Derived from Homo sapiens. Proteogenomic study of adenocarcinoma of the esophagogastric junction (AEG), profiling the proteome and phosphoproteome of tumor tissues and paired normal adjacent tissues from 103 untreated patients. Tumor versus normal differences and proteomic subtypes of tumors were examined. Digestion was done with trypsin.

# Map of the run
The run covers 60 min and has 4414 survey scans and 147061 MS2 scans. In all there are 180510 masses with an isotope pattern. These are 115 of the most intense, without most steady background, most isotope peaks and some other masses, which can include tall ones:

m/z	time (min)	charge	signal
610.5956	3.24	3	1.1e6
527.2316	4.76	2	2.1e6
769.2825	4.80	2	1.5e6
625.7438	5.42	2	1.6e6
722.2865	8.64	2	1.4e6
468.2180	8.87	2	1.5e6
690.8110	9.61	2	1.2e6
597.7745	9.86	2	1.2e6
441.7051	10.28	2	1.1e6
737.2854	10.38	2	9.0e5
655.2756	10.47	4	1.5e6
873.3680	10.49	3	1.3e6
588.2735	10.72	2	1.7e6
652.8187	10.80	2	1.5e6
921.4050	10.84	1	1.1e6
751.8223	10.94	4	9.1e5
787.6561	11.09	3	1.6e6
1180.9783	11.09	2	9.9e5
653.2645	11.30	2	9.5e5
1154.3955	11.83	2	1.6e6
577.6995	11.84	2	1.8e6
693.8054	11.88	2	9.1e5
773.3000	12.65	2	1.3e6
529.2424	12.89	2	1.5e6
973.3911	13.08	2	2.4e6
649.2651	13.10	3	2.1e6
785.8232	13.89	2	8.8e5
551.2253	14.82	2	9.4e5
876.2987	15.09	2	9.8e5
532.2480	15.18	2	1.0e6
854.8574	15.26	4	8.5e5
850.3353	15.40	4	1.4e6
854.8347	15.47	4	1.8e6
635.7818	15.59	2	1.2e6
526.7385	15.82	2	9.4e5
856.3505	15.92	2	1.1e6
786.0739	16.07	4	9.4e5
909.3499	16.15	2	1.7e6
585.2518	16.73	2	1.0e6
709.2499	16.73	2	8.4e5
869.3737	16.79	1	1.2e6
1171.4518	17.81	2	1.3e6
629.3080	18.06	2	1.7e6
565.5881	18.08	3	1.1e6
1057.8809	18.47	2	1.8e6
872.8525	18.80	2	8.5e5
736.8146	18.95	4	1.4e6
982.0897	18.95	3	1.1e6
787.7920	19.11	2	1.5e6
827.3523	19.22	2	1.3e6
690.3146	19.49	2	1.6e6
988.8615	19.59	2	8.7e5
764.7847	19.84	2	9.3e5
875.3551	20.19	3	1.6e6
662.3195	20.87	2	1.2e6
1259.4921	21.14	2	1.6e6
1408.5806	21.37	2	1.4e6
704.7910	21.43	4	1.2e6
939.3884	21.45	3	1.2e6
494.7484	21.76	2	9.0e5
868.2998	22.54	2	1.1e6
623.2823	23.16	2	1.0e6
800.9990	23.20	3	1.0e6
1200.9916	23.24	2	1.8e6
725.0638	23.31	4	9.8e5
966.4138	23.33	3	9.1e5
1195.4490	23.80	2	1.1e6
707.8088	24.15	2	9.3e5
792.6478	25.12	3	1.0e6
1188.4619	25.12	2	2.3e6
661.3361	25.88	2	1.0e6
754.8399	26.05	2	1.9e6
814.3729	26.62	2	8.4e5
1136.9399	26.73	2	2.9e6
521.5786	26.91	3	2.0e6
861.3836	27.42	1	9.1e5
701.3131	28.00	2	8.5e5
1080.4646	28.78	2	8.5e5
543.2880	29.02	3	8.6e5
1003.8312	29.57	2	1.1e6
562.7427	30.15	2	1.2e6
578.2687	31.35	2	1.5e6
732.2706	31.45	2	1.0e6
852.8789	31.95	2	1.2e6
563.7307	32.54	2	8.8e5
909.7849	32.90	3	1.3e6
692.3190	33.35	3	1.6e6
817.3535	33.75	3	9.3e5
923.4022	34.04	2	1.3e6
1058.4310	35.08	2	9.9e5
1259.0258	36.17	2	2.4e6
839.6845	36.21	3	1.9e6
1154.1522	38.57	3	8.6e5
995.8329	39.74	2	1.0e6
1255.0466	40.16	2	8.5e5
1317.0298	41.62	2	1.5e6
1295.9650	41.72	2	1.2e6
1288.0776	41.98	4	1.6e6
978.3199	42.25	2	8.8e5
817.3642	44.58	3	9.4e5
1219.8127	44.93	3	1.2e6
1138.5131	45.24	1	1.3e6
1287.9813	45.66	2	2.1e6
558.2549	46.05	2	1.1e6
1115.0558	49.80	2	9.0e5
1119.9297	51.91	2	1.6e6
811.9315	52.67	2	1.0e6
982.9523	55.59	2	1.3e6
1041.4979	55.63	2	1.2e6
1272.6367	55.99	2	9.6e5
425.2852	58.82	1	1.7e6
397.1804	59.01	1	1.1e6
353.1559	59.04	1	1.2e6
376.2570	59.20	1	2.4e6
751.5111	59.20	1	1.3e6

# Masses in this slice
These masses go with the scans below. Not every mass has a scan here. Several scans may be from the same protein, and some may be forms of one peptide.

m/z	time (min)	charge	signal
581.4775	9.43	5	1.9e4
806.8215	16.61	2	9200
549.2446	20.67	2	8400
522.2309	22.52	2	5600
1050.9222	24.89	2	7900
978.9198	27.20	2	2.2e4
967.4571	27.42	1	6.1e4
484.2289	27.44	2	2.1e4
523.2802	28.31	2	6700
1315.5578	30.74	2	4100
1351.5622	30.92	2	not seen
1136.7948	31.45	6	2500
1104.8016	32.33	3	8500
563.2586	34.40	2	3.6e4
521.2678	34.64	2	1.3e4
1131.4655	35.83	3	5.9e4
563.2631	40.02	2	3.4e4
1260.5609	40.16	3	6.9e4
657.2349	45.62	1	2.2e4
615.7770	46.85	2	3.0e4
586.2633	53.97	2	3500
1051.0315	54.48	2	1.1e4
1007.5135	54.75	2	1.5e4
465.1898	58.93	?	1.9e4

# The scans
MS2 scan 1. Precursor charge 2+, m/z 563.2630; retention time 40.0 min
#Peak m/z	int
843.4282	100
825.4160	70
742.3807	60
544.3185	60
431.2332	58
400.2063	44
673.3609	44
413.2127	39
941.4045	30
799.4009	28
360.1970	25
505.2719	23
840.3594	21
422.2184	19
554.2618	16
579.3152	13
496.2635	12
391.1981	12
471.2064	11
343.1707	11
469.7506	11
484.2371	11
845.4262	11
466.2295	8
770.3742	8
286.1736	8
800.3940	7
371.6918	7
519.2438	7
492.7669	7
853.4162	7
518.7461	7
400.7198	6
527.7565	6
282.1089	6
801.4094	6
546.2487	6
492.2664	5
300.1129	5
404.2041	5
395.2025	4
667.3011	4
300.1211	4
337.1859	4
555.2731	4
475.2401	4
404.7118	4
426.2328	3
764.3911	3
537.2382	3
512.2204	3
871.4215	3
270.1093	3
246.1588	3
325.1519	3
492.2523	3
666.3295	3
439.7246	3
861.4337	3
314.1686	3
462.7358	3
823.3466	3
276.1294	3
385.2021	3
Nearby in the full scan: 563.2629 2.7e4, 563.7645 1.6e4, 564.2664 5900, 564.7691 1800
Fragment matches: y8-H3PO4 = 843.43, y7-H3PO4 = 742.38, y5 = 544.32, y4 = 431.23, y6 = 673.36, y8 = 941.40, y3 = 360.20, y7 = 840.36, y8-H3PO4++ = 422.22, precursor-H2O++ = 554.26, y8++ = 471.21, y3-NH3 = 343.17, b5-H3PO4 = 484.24, b3 = 286.17, y7-H3PO4++ = 371.69, y9-NH3++ = 519.24, y9-H2O++ = 518.75, y9++ = 527.76, y6++ = 337.19, y2 = 246.16, internal ELA = 314.17
Best candidate: ALTS(ph)ELANAR (prob. 99%)
Protein: Moesin (MSN, P26038)

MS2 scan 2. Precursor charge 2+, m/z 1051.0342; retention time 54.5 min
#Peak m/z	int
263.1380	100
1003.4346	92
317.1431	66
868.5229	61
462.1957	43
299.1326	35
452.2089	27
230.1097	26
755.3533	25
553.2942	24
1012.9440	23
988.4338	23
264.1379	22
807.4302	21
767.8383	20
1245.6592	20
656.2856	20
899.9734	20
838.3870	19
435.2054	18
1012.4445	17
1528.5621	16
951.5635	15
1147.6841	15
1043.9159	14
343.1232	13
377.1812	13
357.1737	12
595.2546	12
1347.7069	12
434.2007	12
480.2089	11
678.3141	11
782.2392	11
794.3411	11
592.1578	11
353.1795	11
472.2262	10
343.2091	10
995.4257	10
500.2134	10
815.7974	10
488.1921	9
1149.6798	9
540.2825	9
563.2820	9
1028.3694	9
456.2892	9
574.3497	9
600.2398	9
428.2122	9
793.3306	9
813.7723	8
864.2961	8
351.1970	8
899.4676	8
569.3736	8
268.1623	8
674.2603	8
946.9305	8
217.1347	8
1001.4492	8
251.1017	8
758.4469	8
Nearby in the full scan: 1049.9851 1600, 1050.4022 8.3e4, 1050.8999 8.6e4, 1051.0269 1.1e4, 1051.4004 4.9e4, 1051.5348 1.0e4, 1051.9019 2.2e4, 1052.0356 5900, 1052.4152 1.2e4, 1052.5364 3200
Fragment matches: y8 = 868.52, b8 = 755.35, internal PSPAVT = 553.29, y15++ = 807.43, y11 = 1245.66, b7 = 656.29, b9-H2O = 838.39, y9-H3PO4 = 951.56, y11-H3PO4 = 1147.68, internal PSPA = 353.18, y3 = 343.21, b5 = 488.19, y4 = 456.29, y11-H3PO4++ = 574.35, y17++ = 899.47, y5 = 569.37, internal PAV = 268.16, y15-H3PO4++ = 758.45
Best candidate: SSEPSPAVTPVT(ph)PTTLIAPR (prob. 99%)
Protein: Sorting nexin-2 (SNX2, O60749)

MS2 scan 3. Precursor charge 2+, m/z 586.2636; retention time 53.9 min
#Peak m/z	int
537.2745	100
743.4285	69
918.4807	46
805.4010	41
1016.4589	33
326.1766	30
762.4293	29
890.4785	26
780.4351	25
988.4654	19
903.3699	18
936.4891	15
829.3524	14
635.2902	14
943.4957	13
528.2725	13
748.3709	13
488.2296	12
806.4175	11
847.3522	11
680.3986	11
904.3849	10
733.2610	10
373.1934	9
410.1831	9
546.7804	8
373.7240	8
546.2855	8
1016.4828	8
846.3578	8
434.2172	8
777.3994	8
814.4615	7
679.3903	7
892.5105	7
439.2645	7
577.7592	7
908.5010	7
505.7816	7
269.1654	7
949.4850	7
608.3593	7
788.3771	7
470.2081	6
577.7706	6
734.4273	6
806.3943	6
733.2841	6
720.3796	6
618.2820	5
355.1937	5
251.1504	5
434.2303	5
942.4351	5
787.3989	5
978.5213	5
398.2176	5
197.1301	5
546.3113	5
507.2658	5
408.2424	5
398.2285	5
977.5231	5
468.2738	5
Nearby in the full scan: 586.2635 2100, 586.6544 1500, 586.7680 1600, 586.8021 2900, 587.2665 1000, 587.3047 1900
Fragment matches: precursor-H3PO4++ = 537.27, b8-H3PO4 = 918.48, b7-H3PO4 = 805.40, b8 = 1016.46, y3 = 326.18, a8 = 988.47, b7 = 903.37, b5-H3PO4 = 635.29, b6-H3PO4 = 748.37, b4-H3PO4 = 488.23, b5 = 733.26, b3-H3PO4 = 373.19, b6 = 846.36, y4 = 439.26, precursor-NH3++ = 577.76, y2 = 269.17, y2-H2O = 251.15
Best candidate: RFS(ph)DFLGLH (prob. 99%)
Protein: Sorting nexin-2 (SNX2, O60749)

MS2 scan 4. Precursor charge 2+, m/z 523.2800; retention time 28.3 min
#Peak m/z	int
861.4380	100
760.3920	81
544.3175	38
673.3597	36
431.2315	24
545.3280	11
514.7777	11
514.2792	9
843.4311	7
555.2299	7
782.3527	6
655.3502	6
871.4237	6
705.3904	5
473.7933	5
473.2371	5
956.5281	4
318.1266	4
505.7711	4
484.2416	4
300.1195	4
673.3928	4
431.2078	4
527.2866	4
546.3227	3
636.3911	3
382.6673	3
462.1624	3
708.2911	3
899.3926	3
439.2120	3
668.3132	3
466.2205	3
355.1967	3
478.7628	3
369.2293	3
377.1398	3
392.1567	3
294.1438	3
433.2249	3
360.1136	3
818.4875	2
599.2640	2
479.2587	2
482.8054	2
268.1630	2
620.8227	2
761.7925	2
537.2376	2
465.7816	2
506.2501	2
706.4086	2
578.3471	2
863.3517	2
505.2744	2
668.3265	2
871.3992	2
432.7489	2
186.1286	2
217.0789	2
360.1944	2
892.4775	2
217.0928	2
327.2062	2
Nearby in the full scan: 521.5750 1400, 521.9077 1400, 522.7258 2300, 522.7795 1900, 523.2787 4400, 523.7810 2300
Against scan 1, this peptide measures about 79.97 Da lighter. Recurring here: that scan's y3, y4, y5 and y6. Moved by the same mass: that scan's y7 to 760.39, y8 to 861.44.
Fragment matches: y8 = 861.44, y7 = 760.39, y5 = 544.32, y6 = 673.36, y4 = 431.23, precursor-H2O++ iso1 = 514.78, precursor-H2O++ = 514.28, y8-H2O = 843.43, y6-H2O = 655.35, internal TSE = 318.13, b5-H2O = 484.24, internal TSE-H2O = 300.12, y5-NH3 = 527.29, b4-H2O = 355.20, y9-H2O++ = 478.76, b3-H2O = 268.16, internal SE = 217.08, y3 = 360.19
Best candidate: ALTSELANAR (prob. 99%)
Protein: Moesin (MSN, P26038)

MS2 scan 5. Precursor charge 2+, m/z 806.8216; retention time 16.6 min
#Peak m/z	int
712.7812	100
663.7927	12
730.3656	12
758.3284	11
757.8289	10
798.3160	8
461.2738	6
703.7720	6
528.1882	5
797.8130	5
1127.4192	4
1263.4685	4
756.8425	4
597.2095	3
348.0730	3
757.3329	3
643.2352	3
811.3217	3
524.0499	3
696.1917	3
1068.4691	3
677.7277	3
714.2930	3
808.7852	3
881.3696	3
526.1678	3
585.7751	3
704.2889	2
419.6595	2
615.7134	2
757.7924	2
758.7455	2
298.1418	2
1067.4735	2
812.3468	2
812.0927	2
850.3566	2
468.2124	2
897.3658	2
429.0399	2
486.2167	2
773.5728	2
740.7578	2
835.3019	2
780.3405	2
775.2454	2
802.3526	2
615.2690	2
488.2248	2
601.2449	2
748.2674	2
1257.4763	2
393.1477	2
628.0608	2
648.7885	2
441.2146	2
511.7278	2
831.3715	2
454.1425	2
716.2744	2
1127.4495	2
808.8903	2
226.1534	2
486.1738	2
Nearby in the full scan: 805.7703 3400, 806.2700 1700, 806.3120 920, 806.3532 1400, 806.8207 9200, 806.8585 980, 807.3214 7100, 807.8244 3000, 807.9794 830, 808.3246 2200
Fragment matches: y13++ = 712.78, y13-H3PO4++ = 663.79, y7 = 730.37, precursor-H3PO4++ iso1 = 758.33, precursor-H3PO4++ = 757.83, precursor-NH3++ = 798.32, y4 = 461.27, y13-H2O++ = 703.77, internal PAEDD = 528.19, precursor-H2O++ = 797.81, y10 = 1127.42, b5-H2O = 468.21, y8 = 897.37, b5 = 486.22, y12-H3PO4++ = 615.27, b6 = 601.24, b7 = 716.27
Best candidate: STPAEDDS(ph)PGDSQVK (prob. 99%)
Protein: Isoform 4 of LIM domain and actin-binding protein 1 (LIMA1, Q9UHB6-4)

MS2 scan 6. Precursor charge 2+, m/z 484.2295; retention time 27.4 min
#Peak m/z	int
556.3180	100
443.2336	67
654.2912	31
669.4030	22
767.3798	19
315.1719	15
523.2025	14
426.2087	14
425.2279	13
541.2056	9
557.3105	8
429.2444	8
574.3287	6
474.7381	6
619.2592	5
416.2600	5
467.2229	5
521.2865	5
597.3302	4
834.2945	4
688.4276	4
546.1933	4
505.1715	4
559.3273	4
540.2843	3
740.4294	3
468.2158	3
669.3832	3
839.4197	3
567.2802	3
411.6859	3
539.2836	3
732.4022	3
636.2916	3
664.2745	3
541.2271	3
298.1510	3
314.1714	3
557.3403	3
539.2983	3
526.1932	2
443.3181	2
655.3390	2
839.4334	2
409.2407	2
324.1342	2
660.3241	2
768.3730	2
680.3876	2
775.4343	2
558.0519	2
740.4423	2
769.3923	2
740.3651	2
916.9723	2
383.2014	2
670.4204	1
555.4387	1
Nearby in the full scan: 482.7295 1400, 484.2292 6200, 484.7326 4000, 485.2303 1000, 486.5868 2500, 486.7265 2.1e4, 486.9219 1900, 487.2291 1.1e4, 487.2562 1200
Fragment matches: y5-H3PO4 = 556.32, y4-H3PO4 = 443.23, y5 = 654.29, y6-H3PO4 = 669.40, y6 = 767.38, y3-H3PO4 = 315.17, y4-H2O = 523.20, y4 = 541.21, y5-H2O = 636.29, b3 = 314.17, b4-H2O = 409.24, y7-H3PO4 = 740.44
Best candidate: EALLQAS(ph)R (prob. 99%)
Protein: Moesin (MSN, P26038)

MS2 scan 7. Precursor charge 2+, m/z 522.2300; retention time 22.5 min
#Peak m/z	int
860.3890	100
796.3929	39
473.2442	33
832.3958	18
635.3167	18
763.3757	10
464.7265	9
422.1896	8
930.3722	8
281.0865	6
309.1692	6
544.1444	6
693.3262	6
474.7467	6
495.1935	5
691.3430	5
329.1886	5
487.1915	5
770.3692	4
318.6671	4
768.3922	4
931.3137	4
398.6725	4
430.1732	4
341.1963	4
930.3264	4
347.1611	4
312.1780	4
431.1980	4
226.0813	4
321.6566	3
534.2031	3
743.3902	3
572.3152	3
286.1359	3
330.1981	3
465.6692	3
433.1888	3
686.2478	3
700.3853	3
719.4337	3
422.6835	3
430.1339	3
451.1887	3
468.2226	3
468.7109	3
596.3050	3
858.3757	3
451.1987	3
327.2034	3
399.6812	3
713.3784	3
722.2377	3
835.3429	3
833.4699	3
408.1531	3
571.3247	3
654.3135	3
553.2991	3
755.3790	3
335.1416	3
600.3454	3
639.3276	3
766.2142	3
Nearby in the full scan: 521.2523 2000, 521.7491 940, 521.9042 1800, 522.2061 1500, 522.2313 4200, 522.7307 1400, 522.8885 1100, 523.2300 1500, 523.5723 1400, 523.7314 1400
Fragment matches: precursor-H3PO4++ = 473.24, y7-H3PO4 = 832.40, y5 = 635.32, y6 = 763.38, y7 = 930.37, b2 = 281.09, b5-H3PO4 = 553.30
Best candidate: IS(ph)QLEM(ox)AR (prob. 98%)
Protein: Moesin (MSN, P26038)

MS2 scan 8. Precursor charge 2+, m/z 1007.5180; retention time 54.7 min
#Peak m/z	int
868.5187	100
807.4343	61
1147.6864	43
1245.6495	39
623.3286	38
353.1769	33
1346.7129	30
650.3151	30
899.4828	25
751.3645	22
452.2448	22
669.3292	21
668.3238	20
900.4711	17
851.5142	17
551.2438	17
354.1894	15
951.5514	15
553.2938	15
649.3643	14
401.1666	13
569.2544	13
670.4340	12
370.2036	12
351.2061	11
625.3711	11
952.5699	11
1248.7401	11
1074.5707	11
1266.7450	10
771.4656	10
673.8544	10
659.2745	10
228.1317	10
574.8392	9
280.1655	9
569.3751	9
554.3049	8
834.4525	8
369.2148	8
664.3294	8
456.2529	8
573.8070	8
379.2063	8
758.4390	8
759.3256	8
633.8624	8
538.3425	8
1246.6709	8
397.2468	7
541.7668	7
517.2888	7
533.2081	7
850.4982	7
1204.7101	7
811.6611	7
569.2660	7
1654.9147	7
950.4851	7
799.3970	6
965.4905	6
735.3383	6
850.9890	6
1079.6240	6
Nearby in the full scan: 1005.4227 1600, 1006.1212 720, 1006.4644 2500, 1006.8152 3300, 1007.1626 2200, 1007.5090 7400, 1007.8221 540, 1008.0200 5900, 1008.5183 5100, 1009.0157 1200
Against scan 2, the neutral mass is about 87.03 Da lighter. Recurring here: scan 2's y5, y8, y11, y15++ and y17++. Moved by the same mass: scan 2's b5 to 401.17 (b4 here), b7 to 569.25 (b6 here), b8 to 668.32 (b7 here).
Fragment matches: y8 = 868.52, y15++ = 807.43, y11-H3PO4 = 1147.69, y11 = 1245.65, y11++ = 623.33, y12 = 1346.71, b7-H2O = 650.32, y17++ = 899.48, b8-H2O = 751.36, b7 = 668.32, y8-NH3 = 851.51, b6-H2O = 551.24, y9-H3PO4 = 951.55, internal PSPAVT = 553.29, b4 = 401.17, b6 = 569.25, y6 = 670.43, y12-H3PO4 = 1248.74, y7 = 771.47, y12++ = 673.85, y5 = 569.38, internal PAVT = 369.21, y15-H3PO4++ = 758.44, y8-H2O = 850.50, b10 = 965.49
Best candidate: SEPSPAVTPVT(ph)PTTLIAPR (prob. 99%)
Protein: Sorting nexin-2 (SNX2, O60749)

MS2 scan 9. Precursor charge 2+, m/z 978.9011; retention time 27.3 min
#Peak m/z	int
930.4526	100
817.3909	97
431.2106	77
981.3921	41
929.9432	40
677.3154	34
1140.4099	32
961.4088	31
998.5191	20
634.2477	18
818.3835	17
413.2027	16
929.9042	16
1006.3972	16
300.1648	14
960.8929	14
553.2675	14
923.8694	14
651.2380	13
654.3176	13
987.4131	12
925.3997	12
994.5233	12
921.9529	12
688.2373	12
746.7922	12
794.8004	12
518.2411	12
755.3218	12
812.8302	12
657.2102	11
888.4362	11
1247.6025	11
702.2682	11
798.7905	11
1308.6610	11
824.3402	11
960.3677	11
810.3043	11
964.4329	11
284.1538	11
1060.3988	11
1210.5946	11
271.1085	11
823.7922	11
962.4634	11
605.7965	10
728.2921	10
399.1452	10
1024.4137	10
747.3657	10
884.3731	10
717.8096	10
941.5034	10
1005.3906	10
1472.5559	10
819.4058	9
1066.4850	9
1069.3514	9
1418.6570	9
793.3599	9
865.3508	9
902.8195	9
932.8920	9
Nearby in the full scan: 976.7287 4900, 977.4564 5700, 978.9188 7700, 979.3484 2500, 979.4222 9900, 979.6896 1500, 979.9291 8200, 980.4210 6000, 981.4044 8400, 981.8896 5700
Fragment matches: y8 = 817.39, y4 = 431.21, b10 = 1140.41, y4-H2O = 413.20, precursor-H3PO4++ = 929.90, y5 = 518.24, b7-H3PO4 = 755.32, y9 = 888.44, b8-H3PO4 = 884.37, b9 = 1069.35
Best candidate: EDKS(ph)PSEESAPTTSPESV (prob. 55%); alternatively EDKSPS(ph)EESAPTTSPESV (prob. 20%); alternatively EDKSPSEES(ph)APTTSPESV (prob. 10%)
Localization is not certain.
Protein: UV excision repair protein RAD23 homolog A (RAD23A, P54725)

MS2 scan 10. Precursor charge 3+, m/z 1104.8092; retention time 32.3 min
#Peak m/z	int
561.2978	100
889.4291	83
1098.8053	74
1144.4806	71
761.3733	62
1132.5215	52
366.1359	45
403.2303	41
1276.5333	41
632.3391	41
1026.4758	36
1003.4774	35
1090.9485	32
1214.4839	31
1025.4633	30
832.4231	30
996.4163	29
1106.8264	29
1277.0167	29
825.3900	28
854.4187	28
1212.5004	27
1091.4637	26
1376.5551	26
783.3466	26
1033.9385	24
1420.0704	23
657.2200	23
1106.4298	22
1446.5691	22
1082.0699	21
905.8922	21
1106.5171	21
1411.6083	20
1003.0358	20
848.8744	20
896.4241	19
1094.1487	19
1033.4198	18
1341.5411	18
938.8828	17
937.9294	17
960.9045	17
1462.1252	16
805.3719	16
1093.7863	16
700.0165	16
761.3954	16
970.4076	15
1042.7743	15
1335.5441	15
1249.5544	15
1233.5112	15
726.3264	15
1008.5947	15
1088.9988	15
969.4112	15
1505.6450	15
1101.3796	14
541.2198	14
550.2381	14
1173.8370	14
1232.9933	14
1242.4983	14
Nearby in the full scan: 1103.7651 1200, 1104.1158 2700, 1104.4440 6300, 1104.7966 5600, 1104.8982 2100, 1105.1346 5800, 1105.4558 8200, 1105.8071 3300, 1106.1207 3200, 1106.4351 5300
Fragment matches: y5 = 561.30, y9 = 889.43, precursor-H2O+++ = 1098.81, y21++ = 1144.48, y7 = 761.37, y11 = 1132.52, y3 = 403.23, b24++ = 1276.53, y6 = 632.34, y10 = 1003.48, b20++ = 1090.95, b10 = 1025.46, y8 = 832.42, b8 = 825.39, b22++ = 1212.50, b26++ = 1376.56, b15++ = 783.35, b27++ = 1420.07, b28-H2O++ = 1446.57, b9 = 896.42, y17++ = 938.88, b18-NH3++ = 960.90, b7 = 726.33, b18++ = 969.41, internal PAENE = 541.22
Best candidate: TAMSTPHVAEPAENEQDEQDENGAEASADLR (prob. 99%)
Protein: Moesin (MSN, P26038)

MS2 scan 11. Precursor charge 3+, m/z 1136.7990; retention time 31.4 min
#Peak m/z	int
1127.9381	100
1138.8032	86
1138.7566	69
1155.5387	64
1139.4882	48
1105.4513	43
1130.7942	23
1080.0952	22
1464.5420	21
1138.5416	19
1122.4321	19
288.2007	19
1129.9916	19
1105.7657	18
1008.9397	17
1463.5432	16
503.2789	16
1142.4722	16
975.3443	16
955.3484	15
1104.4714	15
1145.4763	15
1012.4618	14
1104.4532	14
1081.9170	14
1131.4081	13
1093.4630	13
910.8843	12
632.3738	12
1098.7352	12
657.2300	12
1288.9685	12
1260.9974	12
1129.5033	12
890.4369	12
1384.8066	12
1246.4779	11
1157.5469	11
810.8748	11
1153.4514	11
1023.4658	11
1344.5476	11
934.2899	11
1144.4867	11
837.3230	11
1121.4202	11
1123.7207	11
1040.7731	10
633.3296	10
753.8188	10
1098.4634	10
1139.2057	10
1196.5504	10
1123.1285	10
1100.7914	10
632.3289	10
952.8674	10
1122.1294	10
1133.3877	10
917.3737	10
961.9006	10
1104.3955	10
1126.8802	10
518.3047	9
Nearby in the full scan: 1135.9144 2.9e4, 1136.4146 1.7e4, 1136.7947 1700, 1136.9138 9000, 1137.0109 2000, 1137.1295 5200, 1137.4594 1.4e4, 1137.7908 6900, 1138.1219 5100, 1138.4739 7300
Fragment matches: precursor-H2O+++ = 1130.79, y2 = 288.20, b23++ = 1288.97, b10-H3PO4 = 1023.47, y21++ = 1144.49, b10 = 1121.42, y6 = 632.33, b17++ = 952.87
Best candidate: T(ph)AM(ox)STPHVAEPAENEQDEQDENGAEASADLR (prob. 30%); alternatively TAM(ox)ST(ph)PHVAEPAENEQDEQDENGAEASADLR (prob. 15%); alternatively TAM(ox)S(ph)TPHVAEPAENEQDEQDENGAEASADLR (prob. 10%)
Localization is not certain.
Protein: Moesin (MSN, P26038), if the peptide is right

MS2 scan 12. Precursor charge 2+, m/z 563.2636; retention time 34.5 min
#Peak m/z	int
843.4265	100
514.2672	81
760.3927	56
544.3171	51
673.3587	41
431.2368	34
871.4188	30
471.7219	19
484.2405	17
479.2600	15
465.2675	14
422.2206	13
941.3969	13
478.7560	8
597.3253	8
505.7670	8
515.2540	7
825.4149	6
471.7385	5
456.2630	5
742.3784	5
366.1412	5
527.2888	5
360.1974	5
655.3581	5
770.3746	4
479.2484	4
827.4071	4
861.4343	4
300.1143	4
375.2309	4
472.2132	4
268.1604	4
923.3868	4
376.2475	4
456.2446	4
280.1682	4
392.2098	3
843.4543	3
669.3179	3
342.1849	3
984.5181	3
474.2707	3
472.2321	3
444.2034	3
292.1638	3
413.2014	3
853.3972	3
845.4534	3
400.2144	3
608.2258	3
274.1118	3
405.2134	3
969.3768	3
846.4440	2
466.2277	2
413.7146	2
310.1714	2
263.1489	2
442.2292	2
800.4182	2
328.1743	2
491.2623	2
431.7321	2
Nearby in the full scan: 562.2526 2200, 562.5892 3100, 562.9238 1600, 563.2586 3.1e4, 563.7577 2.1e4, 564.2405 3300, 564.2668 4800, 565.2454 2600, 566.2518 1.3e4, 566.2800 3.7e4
Same precursor as scan 1, but 5 min earlier. A modification may sit on another residue here, which would move the fragments between the two sites. Shared peaks include that scan's y3, y4, y5, y6 and y8.
Fragment matches: y8-H3PO4 = 843.43, y7 = 760.39, y5 = 544.32, y6 = 673.36, y4 = 431.24, b5-H3PO4 = 484.24, y8-H3PO4++ = 422.22, y8 = 941.40, y9-H3PO4++ = 478.76, b6-H3PO4 = 597.33, y7-H2O = 742.38, b3 = 366.14, y5-NH3 = 527.29, y3 = 360.20, y8-H2O = 923.39, y3-H2O = 342.18, y6-H2O++ = 328.17
Best candidate: ALT(ph)SELANAR (prob. 99%)
Protein: Moesin (MSN, P26038)

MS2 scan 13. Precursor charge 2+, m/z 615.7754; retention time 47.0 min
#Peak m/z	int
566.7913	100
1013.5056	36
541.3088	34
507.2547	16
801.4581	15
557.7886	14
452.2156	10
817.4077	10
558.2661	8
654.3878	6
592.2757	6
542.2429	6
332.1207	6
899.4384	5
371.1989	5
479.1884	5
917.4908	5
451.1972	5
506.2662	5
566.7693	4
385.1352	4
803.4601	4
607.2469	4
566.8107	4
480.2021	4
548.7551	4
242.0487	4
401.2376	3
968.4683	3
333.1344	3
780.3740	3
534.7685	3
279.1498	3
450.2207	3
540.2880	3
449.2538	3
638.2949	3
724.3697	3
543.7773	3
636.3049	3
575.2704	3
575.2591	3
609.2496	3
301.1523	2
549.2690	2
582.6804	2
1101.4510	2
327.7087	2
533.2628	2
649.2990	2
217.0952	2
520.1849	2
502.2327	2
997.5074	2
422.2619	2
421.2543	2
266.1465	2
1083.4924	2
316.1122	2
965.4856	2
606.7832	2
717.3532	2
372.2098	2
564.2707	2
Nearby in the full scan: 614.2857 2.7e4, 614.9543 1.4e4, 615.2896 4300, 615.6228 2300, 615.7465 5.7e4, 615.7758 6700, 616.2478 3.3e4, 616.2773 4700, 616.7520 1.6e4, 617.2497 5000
Fragment matches: precursor-H3PO4++ = 566.79, y5 = 541.31, y7 = 801.46, y6 = 654.39, b5-H3PO4 = 592.28, y9++ = 542.24, b3-H3PO4 = 332.12, b8-H3PO4 = 899.44, y3 = 371.20, b4-H3PO4 = 479.19, y7++ = 401.24, b8-H3PO4++ = 450.22, b6-H3PO4 = 649.30, b2-H3PO4 = 217.10, internal LGLH = 421.25, y9 = 1083.49, precursor-H2O++ = 606.78
Best candidate: FS(ph)DFLGLHSK (prob. 99%)
Protein: Sorting nexin-2 (SNX2, O60749)

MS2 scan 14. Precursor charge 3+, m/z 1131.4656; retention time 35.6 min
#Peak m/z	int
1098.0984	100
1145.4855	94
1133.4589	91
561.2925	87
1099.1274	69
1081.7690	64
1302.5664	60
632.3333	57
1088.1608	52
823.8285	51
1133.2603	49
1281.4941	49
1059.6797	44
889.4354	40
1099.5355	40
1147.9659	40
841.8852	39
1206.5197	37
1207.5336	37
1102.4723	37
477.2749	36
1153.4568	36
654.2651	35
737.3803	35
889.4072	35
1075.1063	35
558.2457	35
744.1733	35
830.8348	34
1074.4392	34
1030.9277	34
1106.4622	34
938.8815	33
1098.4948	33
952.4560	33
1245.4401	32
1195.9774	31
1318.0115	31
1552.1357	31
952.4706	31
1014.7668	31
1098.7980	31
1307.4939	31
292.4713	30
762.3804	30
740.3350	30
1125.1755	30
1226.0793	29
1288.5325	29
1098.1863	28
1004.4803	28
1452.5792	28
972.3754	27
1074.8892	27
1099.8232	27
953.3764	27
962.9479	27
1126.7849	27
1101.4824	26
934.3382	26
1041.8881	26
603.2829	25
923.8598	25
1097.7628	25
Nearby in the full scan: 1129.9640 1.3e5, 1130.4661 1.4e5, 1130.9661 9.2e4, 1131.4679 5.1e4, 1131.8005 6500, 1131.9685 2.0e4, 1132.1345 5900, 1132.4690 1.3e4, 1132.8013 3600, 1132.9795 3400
Fragment matches: y5 = 561.29, precursor-H3PO4+++ iso1 = 1099.13, y6 = 632.33, y9 = 889.44, y11-NH3++ = 558.25, y17++ = 938.88, precursor-H3PO4+++ = 1098.80, b24-H2O++ = 1307.49
Best candidate: T(ph)AMSTPHVAEPAENEQDEQDENGAEASADLR (prob. 25%); alternatively TAMST(ph)PHVAEPAENEQDEQDENGAEASADLR (prob. 20%); alternatively TAMS(ph)TPHVAEPAENEQDEQDENGAEASADLR (prob. 15%)
Localization is not certain.
Protein: Moesin (MSN, P26038), if the peptide is right

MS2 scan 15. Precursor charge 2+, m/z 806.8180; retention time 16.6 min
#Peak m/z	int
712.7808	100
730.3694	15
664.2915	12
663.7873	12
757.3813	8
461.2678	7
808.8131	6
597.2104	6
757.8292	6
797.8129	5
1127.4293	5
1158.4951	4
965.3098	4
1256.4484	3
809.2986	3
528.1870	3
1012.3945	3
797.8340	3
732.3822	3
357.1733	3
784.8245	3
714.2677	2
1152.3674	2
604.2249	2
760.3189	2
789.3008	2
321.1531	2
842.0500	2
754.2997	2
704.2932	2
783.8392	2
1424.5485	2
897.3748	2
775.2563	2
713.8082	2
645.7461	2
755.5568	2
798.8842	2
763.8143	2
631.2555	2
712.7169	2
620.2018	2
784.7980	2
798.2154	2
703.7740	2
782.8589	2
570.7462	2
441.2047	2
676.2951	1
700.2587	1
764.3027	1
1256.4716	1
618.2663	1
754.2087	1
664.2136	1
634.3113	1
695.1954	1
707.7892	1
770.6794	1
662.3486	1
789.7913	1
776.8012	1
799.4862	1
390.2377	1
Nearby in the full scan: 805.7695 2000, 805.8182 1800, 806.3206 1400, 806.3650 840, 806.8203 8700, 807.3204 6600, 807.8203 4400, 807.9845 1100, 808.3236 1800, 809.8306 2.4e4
Same precursor as scan 5 and at about the same time. Shared peaks include that scan's y4, y7, y8, y10 and y13++.
Fragment matches: y13++ = 712.78, y7 = 730.37, y13-H3PO4++ iso1 = 664.29, y13-H3PO4++ = 663.79, y4 = 461.27, precursor-H3PO4++ = 757.83, precursor-H2O++ = 797.81, y10 = 1127.43, y11-H3PO4 = 1158.50, y9 = 1012.39, b4 = 357.17, b11 = 1152.37, y14-H2O++ = 754.30, y13 = 1424.55, y8 = 897.37, y13-H2O++ = 703.77, y11 = 1256.47
Best candidate: STPAEDDS(ph)PGDSQVK (prob. 99%)
Protein: Isoform 4 of LIM domain and actin-binding protein 1 (LIMA1, Q9UHB6-4)

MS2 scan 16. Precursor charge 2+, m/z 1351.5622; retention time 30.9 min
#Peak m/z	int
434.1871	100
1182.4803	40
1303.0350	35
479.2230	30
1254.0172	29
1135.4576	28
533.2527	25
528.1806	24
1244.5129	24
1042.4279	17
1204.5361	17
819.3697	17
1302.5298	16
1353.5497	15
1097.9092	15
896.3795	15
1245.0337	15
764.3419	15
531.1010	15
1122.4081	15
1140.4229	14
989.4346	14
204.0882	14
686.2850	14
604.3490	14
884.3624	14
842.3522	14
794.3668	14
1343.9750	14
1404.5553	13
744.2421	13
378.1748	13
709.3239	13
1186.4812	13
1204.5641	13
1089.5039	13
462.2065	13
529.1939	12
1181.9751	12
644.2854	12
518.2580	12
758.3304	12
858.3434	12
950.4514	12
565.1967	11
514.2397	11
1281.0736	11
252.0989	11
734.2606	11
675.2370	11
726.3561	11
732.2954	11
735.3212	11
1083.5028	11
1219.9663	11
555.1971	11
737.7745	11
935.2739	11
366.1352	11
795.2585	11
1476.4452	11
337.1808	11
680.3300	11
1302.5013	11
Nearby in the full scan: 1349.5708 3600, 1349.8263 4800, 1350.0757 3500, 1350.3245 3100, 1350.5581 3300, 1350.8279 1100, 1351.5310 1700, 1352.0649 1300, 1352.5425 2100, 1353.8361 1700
Fragment matches: y5 = 434.19, y6 = 533.25, b10-H3PO4 = 1042.43, y9 = 764.34, b10-H2O = 1122.41, b10 = 1140.42, b8-H3PO4 = 884.36, y11 = 950.45
Best candidate: EDKS(ph)PSEESAPTTSPESVSGSVPSSGS (prob. 25%); alternatively EDKSPSEES(ph)APTTSPESVSGSVPSSGS (prob. 20%); alternatively EDKSPS(ph)EESAPTTSPESVSGSVPSSGS (prob. 10%)
Localization is not certain.
Protein: UV excision repair protein RAD23 homolog A (RAD23A, P54725), if the peptide is right

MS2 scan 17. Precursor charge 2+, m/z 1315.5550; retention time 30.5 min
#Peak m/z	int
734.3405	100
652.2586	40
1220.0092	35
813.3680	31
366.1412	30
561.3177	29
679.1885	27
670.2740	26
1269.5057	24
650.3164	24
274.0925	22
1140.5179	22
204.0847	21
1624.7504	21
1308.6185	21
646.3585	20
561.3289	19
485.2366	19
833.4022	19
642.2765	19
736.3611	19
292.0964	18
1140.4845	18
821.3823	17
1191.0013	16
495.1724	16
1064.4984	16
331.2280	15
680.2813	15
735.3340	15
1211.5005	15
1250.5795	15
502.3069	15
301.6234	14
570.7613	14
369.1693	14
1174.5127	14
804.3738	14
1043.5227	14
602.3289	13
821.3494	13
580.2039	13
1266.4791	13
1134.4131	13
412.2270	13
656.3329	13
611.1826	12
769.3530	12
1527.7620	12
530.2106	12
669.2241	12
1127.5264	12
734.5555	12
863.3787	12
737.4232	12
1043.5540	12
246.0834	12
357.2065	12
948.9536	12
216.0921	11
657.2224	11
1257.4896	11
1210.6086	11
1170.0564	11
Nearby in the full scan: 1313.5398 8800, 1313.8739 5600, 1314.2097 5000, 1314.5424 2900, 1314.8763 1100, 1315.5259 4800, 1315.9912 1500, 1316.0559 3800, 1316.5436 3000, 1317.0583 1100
Fragment matches: y8 = 734.34, b6-H2O = 679.19, b7-H3PO4 = 670.27, y9 = 833.40, y12 = 1064.50, y14 = 1250.58, y25-H2O++ = 1174.51
Best candidate: S(ph)PSEESAPTTSPESVSGSVPSSGSSGR (prob. 30%); alternatively SPSEESAPTTS(ph)PESVSGSVPSSGSSGR (prob. 15%); alternatively SPSEES(ph)APTTSPESVSGSVPSSGSSGR (prob. 5%)
Localization is not certain.
Protein: UV excision repair protein RAD23 homolog A (RAD23A, P54725), if the peptide is right

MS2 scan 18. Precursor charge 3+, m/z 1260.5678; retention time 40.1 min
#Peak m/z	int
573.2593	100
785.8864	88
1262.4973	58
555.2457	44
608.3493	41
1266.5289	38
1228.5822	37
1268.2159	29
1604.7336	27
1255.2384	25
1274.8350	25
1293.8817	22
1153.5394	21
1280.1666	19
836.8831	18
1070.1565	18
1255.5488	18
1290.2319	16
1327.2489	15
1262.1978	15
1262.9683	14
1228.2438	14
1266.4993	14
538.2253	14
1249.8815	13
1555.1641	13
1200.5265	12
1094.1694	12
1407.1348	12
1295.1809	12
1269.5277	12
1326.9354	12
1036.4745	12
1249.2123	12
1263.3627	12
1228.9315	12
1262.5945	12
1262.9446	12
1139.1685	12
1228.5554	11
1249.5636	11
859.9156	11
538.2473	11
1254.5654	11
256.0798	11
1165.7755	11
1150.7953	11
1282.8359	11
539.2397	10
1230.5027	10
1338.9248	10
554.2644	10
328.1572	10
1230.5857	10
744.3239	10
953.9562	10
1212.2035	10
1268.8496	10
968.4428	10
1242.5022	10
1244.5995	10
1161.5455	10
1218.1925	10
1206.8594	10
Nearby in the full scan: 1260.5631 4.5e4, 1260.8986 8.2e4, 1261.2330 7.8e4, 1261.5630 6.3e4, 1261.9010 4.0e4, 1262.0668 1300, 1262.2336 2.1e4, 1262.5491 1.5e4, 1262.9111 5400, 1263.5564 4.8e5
Fragment matches: b7 = 573.26, y16++ = 785.89, b7-H2O = 555.25, y6 = 608.35, y23++ = 1153.54, y28++ = 1407.13, b12-H3PO4 = 1036.47, precursor-H2O+++ = 1254.57, y11++ = 554.26
Best candidate: AGQGTSAPPEAS(ph)PTAAPESSTSFPPAPTSGMSHPPPAAR (prob. 50%); alternatively AGQGTSAPPEASPT(ph)AAPESSTSFPPAPTSGMSHPPPAAR (prob. 5%)
Localization is not certain.
Protein: UV excision repair protein RAD23 homolog A (RAD23A, P54725), if the peptide is right

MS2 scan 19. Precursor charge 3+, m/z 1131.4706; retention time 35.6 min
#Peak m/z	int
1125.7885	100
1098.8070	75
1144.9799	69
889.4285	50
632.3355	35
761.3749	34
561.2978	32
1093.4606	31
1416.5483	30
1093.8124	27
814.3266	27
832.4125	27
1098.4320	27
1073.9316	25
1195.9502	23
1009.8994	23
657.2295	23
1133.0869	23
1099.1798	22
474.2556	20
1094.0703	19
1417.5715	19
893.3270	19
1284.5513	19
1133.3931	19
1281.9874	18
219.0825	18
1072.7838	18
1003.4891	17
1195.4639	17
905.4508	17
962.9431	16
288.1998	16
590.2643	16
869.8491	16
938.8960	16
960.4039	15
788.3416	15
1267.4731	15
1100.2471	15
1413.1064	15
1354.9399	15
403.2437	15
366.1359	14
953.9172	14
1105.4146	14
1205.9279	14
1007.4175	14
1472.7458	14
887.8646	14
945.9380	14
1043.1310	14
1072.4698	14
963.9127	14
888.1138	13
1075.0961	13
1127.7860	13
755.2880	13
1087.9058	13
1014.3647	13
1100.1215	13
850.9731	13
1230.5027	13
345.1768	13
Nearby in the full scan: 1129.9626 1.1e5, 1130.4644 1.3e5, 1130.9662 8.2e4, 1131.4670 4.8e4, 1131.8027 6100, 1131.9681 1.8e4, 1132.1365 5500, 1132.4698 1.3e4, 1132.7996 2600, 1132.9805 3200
Fragment matches: precursor-NH3+++ = 1125.79, precursor-H3PO4+++ = 1098.81, y9 = 889.43, y6 = 632.34, y7 = 761.37, y5 = 561.30, b26++ = 1416.55, b15-H2O++ = 814.33, y8 = 832.41, y10 = 1003.49, b21++ = 1195.46, y2 = 288.20, y17++ = 938.90, b18-H3PO4++ = 960.40, y12-NH3 = 1230.50
Best candidate: TAMST(ph)PHVAEPAENEQDEQDENGAEASADLR (prob. 35%); alternatively T(ph)AMSTPHVAEPAENEQDEQDENGAEASADLR (prob. 30%); alternatively TAMS(ph)TPHVAEPAENEQDEQDENGAEASADLR (prob. 25%)
Localization is not certain.
Protein: Moesin (MSN, P26038)

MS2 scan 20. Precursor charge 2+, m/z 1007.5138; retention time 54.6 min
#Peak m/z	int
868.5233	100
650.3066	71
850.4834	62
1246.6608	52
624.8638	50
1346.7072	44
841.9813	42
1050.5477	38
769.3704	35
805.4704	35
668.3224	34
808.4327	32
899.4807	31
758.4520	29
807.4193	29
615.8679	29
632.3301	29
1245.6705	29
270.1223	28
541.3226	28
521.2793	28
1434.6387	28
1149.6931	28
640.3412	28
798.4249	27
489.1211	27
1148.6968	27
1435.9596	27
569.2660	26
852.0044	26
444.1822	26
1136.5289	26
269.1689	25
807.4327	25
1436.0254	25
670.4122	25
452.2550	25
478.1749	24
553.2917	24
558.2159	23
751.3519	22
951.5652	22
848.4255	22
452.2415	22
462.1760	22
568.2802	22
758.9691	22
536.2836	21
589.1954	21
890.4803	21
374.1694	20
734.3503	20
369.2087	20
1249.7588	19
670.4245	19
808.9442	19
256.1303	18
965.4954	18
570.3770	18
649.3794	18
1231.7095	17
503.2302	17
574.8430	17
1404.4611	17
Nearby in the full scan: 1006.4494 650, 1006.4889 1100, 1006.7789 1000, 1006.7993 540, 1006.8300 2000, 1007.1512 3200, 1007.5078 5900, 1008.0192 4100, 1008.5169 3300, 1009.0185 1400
The same precursor as scan 8 and at about the same time. Shared peaks include that scan's b7, b10, y6, y8, y11, y12, y15++ and y17++.
Fragment matches: y8 = 868.52, b7-H2O = 650.31, y17-H3PO4++ = 850.48, y12-H3PO4++ = 624.86, y12 = 1346.71, b8 = 769.37, b7 = 668.32, y17++ = 899.48, y15-H3PO4++ = 758.45, y11 = 1245.67, y15-H2O++ = 798.42, y15++ = 807.43, b8-H2O = 751.35, y9-H3PO4 = 951.57, b9-H2O = 848.43, y17-H2O++ = 890.48, y6 = 670.42, internal SPA = 256.13, b10 = 965.50
Best candidate: SEPSPAVTPVT(ph)PTTLIAPR (prob. 90%)
Protein: Sorting nexin-2 (SNX2, O60749)

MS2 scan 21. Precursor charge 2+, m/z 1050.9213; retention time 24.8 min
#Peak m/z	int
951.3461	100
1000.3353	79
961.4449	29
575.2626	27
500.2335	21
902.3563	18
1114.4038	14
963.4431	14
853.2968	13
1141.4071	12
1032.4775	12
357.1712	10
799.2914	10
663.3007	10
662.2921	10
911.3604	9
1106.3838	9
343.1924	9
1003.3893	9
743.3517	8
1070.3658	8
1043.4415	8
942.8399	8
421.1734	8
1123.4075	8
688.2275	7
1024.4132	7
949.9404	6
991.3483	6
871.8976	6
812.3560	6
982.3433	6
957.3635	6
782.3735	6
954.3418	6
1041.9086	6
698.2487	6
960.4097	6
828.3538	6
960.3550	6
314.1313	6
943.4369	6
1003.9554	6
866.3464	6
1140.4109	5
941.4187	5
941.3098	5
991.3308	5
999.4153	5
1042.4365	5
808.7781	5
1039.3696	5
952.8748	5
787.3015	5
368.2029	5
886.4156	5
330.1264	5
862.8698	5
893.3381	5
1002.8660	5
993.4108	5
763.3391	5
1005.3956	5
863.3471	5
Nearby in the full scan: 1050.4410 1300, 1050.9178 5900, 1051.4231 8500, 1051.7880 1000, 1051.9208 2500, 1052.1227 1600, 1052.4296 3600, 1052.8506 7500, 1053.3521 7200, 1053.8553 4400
Fragment matches: y10 = 961.44, y6 = 575.26, b7 = 853.30, y11 = 1032.48, y7 = 662.29, b17-H2O++ = 911.36, b8 = 982.34, a8 = 954.34, precursor-H2O++ = 1041.91, y10-H2O = 943.44, b10 = 1140.41, b10-H3PO4 = 1042.44, y8 = 763.34
Best candidate: EDKS(ph)PSEESAPTTSPESVSG (prob. 70%); alternatively EDKSPS(ph)EESAPTTSPESVSG (prob. 15%); alternatively EDKSPSEES(ph)APTTSPESVSG (prob. 5%)
Localization is not certain.
Protein: UV excision repair protein RAD23 homolog A (RAD23A, P54725)

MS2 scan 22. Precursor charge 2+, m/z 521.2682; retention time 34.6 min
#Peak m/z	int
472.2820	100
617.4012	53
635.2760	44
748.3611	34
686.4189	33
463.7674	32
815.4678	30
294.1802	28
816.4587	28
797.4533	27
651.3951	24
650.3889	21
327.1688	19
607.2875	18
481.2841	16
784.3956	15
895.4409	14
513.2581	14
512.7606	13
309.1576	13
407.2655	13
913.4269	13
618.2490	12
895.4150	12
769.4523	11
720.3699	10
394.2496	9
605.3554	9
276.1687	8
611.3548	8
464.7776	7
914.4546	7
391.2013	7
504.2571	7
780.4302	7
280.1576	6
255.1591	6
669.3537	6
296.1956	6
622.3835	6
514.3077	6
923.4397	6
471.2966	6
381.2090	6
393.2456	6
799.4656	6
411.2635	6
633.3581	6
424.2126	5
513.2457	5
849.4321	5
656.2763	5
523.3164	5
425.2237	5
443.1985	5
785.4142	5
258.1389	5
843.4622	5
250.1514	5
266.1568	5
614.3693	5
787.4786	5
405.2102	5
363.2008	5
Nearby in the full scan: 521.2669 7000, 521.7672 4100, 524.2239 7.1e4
Fragment matches: precursor-H3PO4++ = 472.28, y5 = 617.40, b5 = 635.28, b6 = 748.36, y6-H3PO4 = 686.42, y7-H3PO4 = 815.47, y2 = 294.18, b7-H3PO4 = 797.45, b6-H3PO4 = 650.39, b3-H3PO4 = 327.17, a5 = 607.29, y6 = 784.40, b7 = 895.44, precursor-NH3++ iso1 = 513.26, precursor-NH3++ = 512.76, y3 = 407.27, y7 = 913.43, b5-NH3 = 618.25, a6 = 720.37, y2-H2O = 276.17, internal PLLF = 471.30, b4-H3PO4 = 424.21
Best candidate: KES(ph)PLLFK (prob. 95%)
Protein: Moesin (MSN, P26038)

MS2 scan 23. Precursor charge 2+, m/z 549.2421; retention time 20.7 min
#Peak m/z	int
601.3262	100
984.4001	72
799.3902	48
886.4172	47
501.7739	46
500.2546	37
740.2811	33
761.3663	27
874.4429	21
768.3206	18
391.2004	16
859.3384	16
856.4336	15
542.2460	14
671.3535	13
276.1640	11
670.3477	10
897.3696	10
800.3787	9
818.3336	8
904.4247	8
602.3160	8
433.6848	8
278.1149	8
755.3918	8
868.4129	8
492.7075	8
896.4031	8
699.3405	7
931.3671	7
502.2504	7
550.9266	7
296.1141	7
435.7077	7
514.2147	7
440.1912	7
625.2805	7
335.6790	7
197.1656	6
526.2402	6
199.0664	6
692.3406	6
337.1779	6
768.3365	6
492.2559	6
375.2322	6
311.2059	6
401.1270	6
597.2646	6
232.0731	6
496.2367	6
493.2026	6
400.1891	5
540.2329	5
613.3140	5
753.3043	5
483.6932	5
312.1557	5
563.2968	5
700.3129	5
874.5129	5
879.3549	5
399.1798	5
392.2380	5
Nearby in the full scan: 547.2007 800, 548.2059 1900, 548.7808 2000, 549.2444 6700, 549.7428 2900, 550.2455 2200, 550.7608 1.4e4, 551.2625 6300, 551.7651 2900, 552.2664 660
Fragment matches: y5 = 601.33, y8 = 984.40, y7-H3PO4 = 799.39, y8-H3PO4 = 886.42, precursor-H3PO4++ = 500.25, y2 = 276.16, y6-H3PO4 = 670.35, y7 = 897.37, y8++ = 492.71, y7-H2O++ = 440.19, b6-H3PO4 = 625.28, y6-H3PO4++ = 335.68, y6 = 768.34, y3 = 375.23, b5-H3PO4 = 496.24, precursor-H2O++ = 540.23, y8-H2O++ = 483.69, b3-H2O = 312.16, y7-H2O = 879.35, b4-H3PO4 = 399.18
Best candidate: ISES(ph)PEVTR (prob. 99%)
Protein: Pleckstrin homology domain-containing family A member 4 (PLEKHA4, Q9H4M7)

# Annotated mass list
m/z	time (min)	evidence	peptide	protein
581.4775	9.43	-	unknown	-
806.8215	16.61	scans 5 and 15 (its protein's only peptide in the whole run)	STPAEDDS(ph)PGDSQVK	LIMA1 (rests on one peptide)
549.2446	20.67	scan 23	ISES(ph)PEVTR	PLEKHA4
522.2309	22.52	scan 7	IS(ph)QLEM(ox)AR	MSN
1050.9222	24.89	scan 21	EDKS(ph)PSEESAPTTSPESVSG (site uncertain)	RAD23A
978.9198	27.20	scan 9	EDKS(ph)PSEESAPTTSPESV (site uncertain)	RAD23A
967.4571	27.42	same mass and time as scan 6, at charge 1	EALLQAS(ph)R	MSN
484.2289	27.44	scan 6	EALLQAS(ph)R	MSN
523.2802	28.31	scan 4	ALTSELANAR	MSN
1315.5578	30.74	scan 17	S(ph)PSEESAPTTSPESVSGSVPSSGSSGR (only a guess)	RAD23A, if the peptide is right
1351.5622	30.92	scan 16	EDKS(ph)PSEESAPTTSPESVSGSVPSSGS (only a guess)	RAD23A, if the peptide is right
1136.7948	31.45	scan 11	T(ph)AM(ox)STPHVAEPAENEQDEQDENGAEASADLR (only a guess)	MSN, if the peptide is right
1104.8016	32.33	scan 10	TAMSTPHVAEPAENEQDEQDENGAEASADLR	MSN
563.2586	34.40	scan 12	ALT(ph)SELANAR	MSN
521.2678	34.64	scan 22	KES(ph)PLLFK	MSN
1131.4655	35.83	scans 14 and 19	TAMST(ph)PHVAEPAENEQDEQDENGAEASADLR (site uncertain)	MSN
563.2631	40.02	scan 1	ALTS(ph)ELANAR	MSN
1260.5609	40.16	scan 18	AGQGTSAPPEAS(ph)PTAAPESSTSFPPAPTSGMSHPPPAAR (uncertain)	RAD23A, if the peptide is right
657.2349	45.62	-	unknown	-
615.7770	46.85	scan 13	FS(ph)DFLGLHSK	SNX2
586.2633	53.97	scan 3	RFS(ph)DFLGLH	SNX2
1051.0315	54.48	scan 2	SSEPSPAVTPVT(ph)PTTLIAPR	SNX2
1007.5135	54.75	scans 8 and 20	SEPSPAVTPVT(ph)PTTLIAPR	SNX2
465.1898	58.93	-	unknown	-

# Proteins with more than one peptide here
- Scans 1, 4, 6, 7, 10, 12, 19 and 22: 5 peptides of Moesin (MSN, P26038). These scans cover residues 72-79, 401-408, 428-435, 465-495 and 524-533 of its 577 residues. Scans 11 and 14 may belong here too.
- Scans 2, 3, 8, 13 and 20: 4 peptides of Sorting nexin-2 (SNX2, O60749). These scans cover residues 93-112 and 183-193 of its 519 residues.
- Scans 9 and 21: 2 peptides of UV excision repair protein RAD23 homolog A (RAD23A, P54725). These scans cover residues 120-139 of its 363 residues. Scans 16, 17 and 18 may belong here too.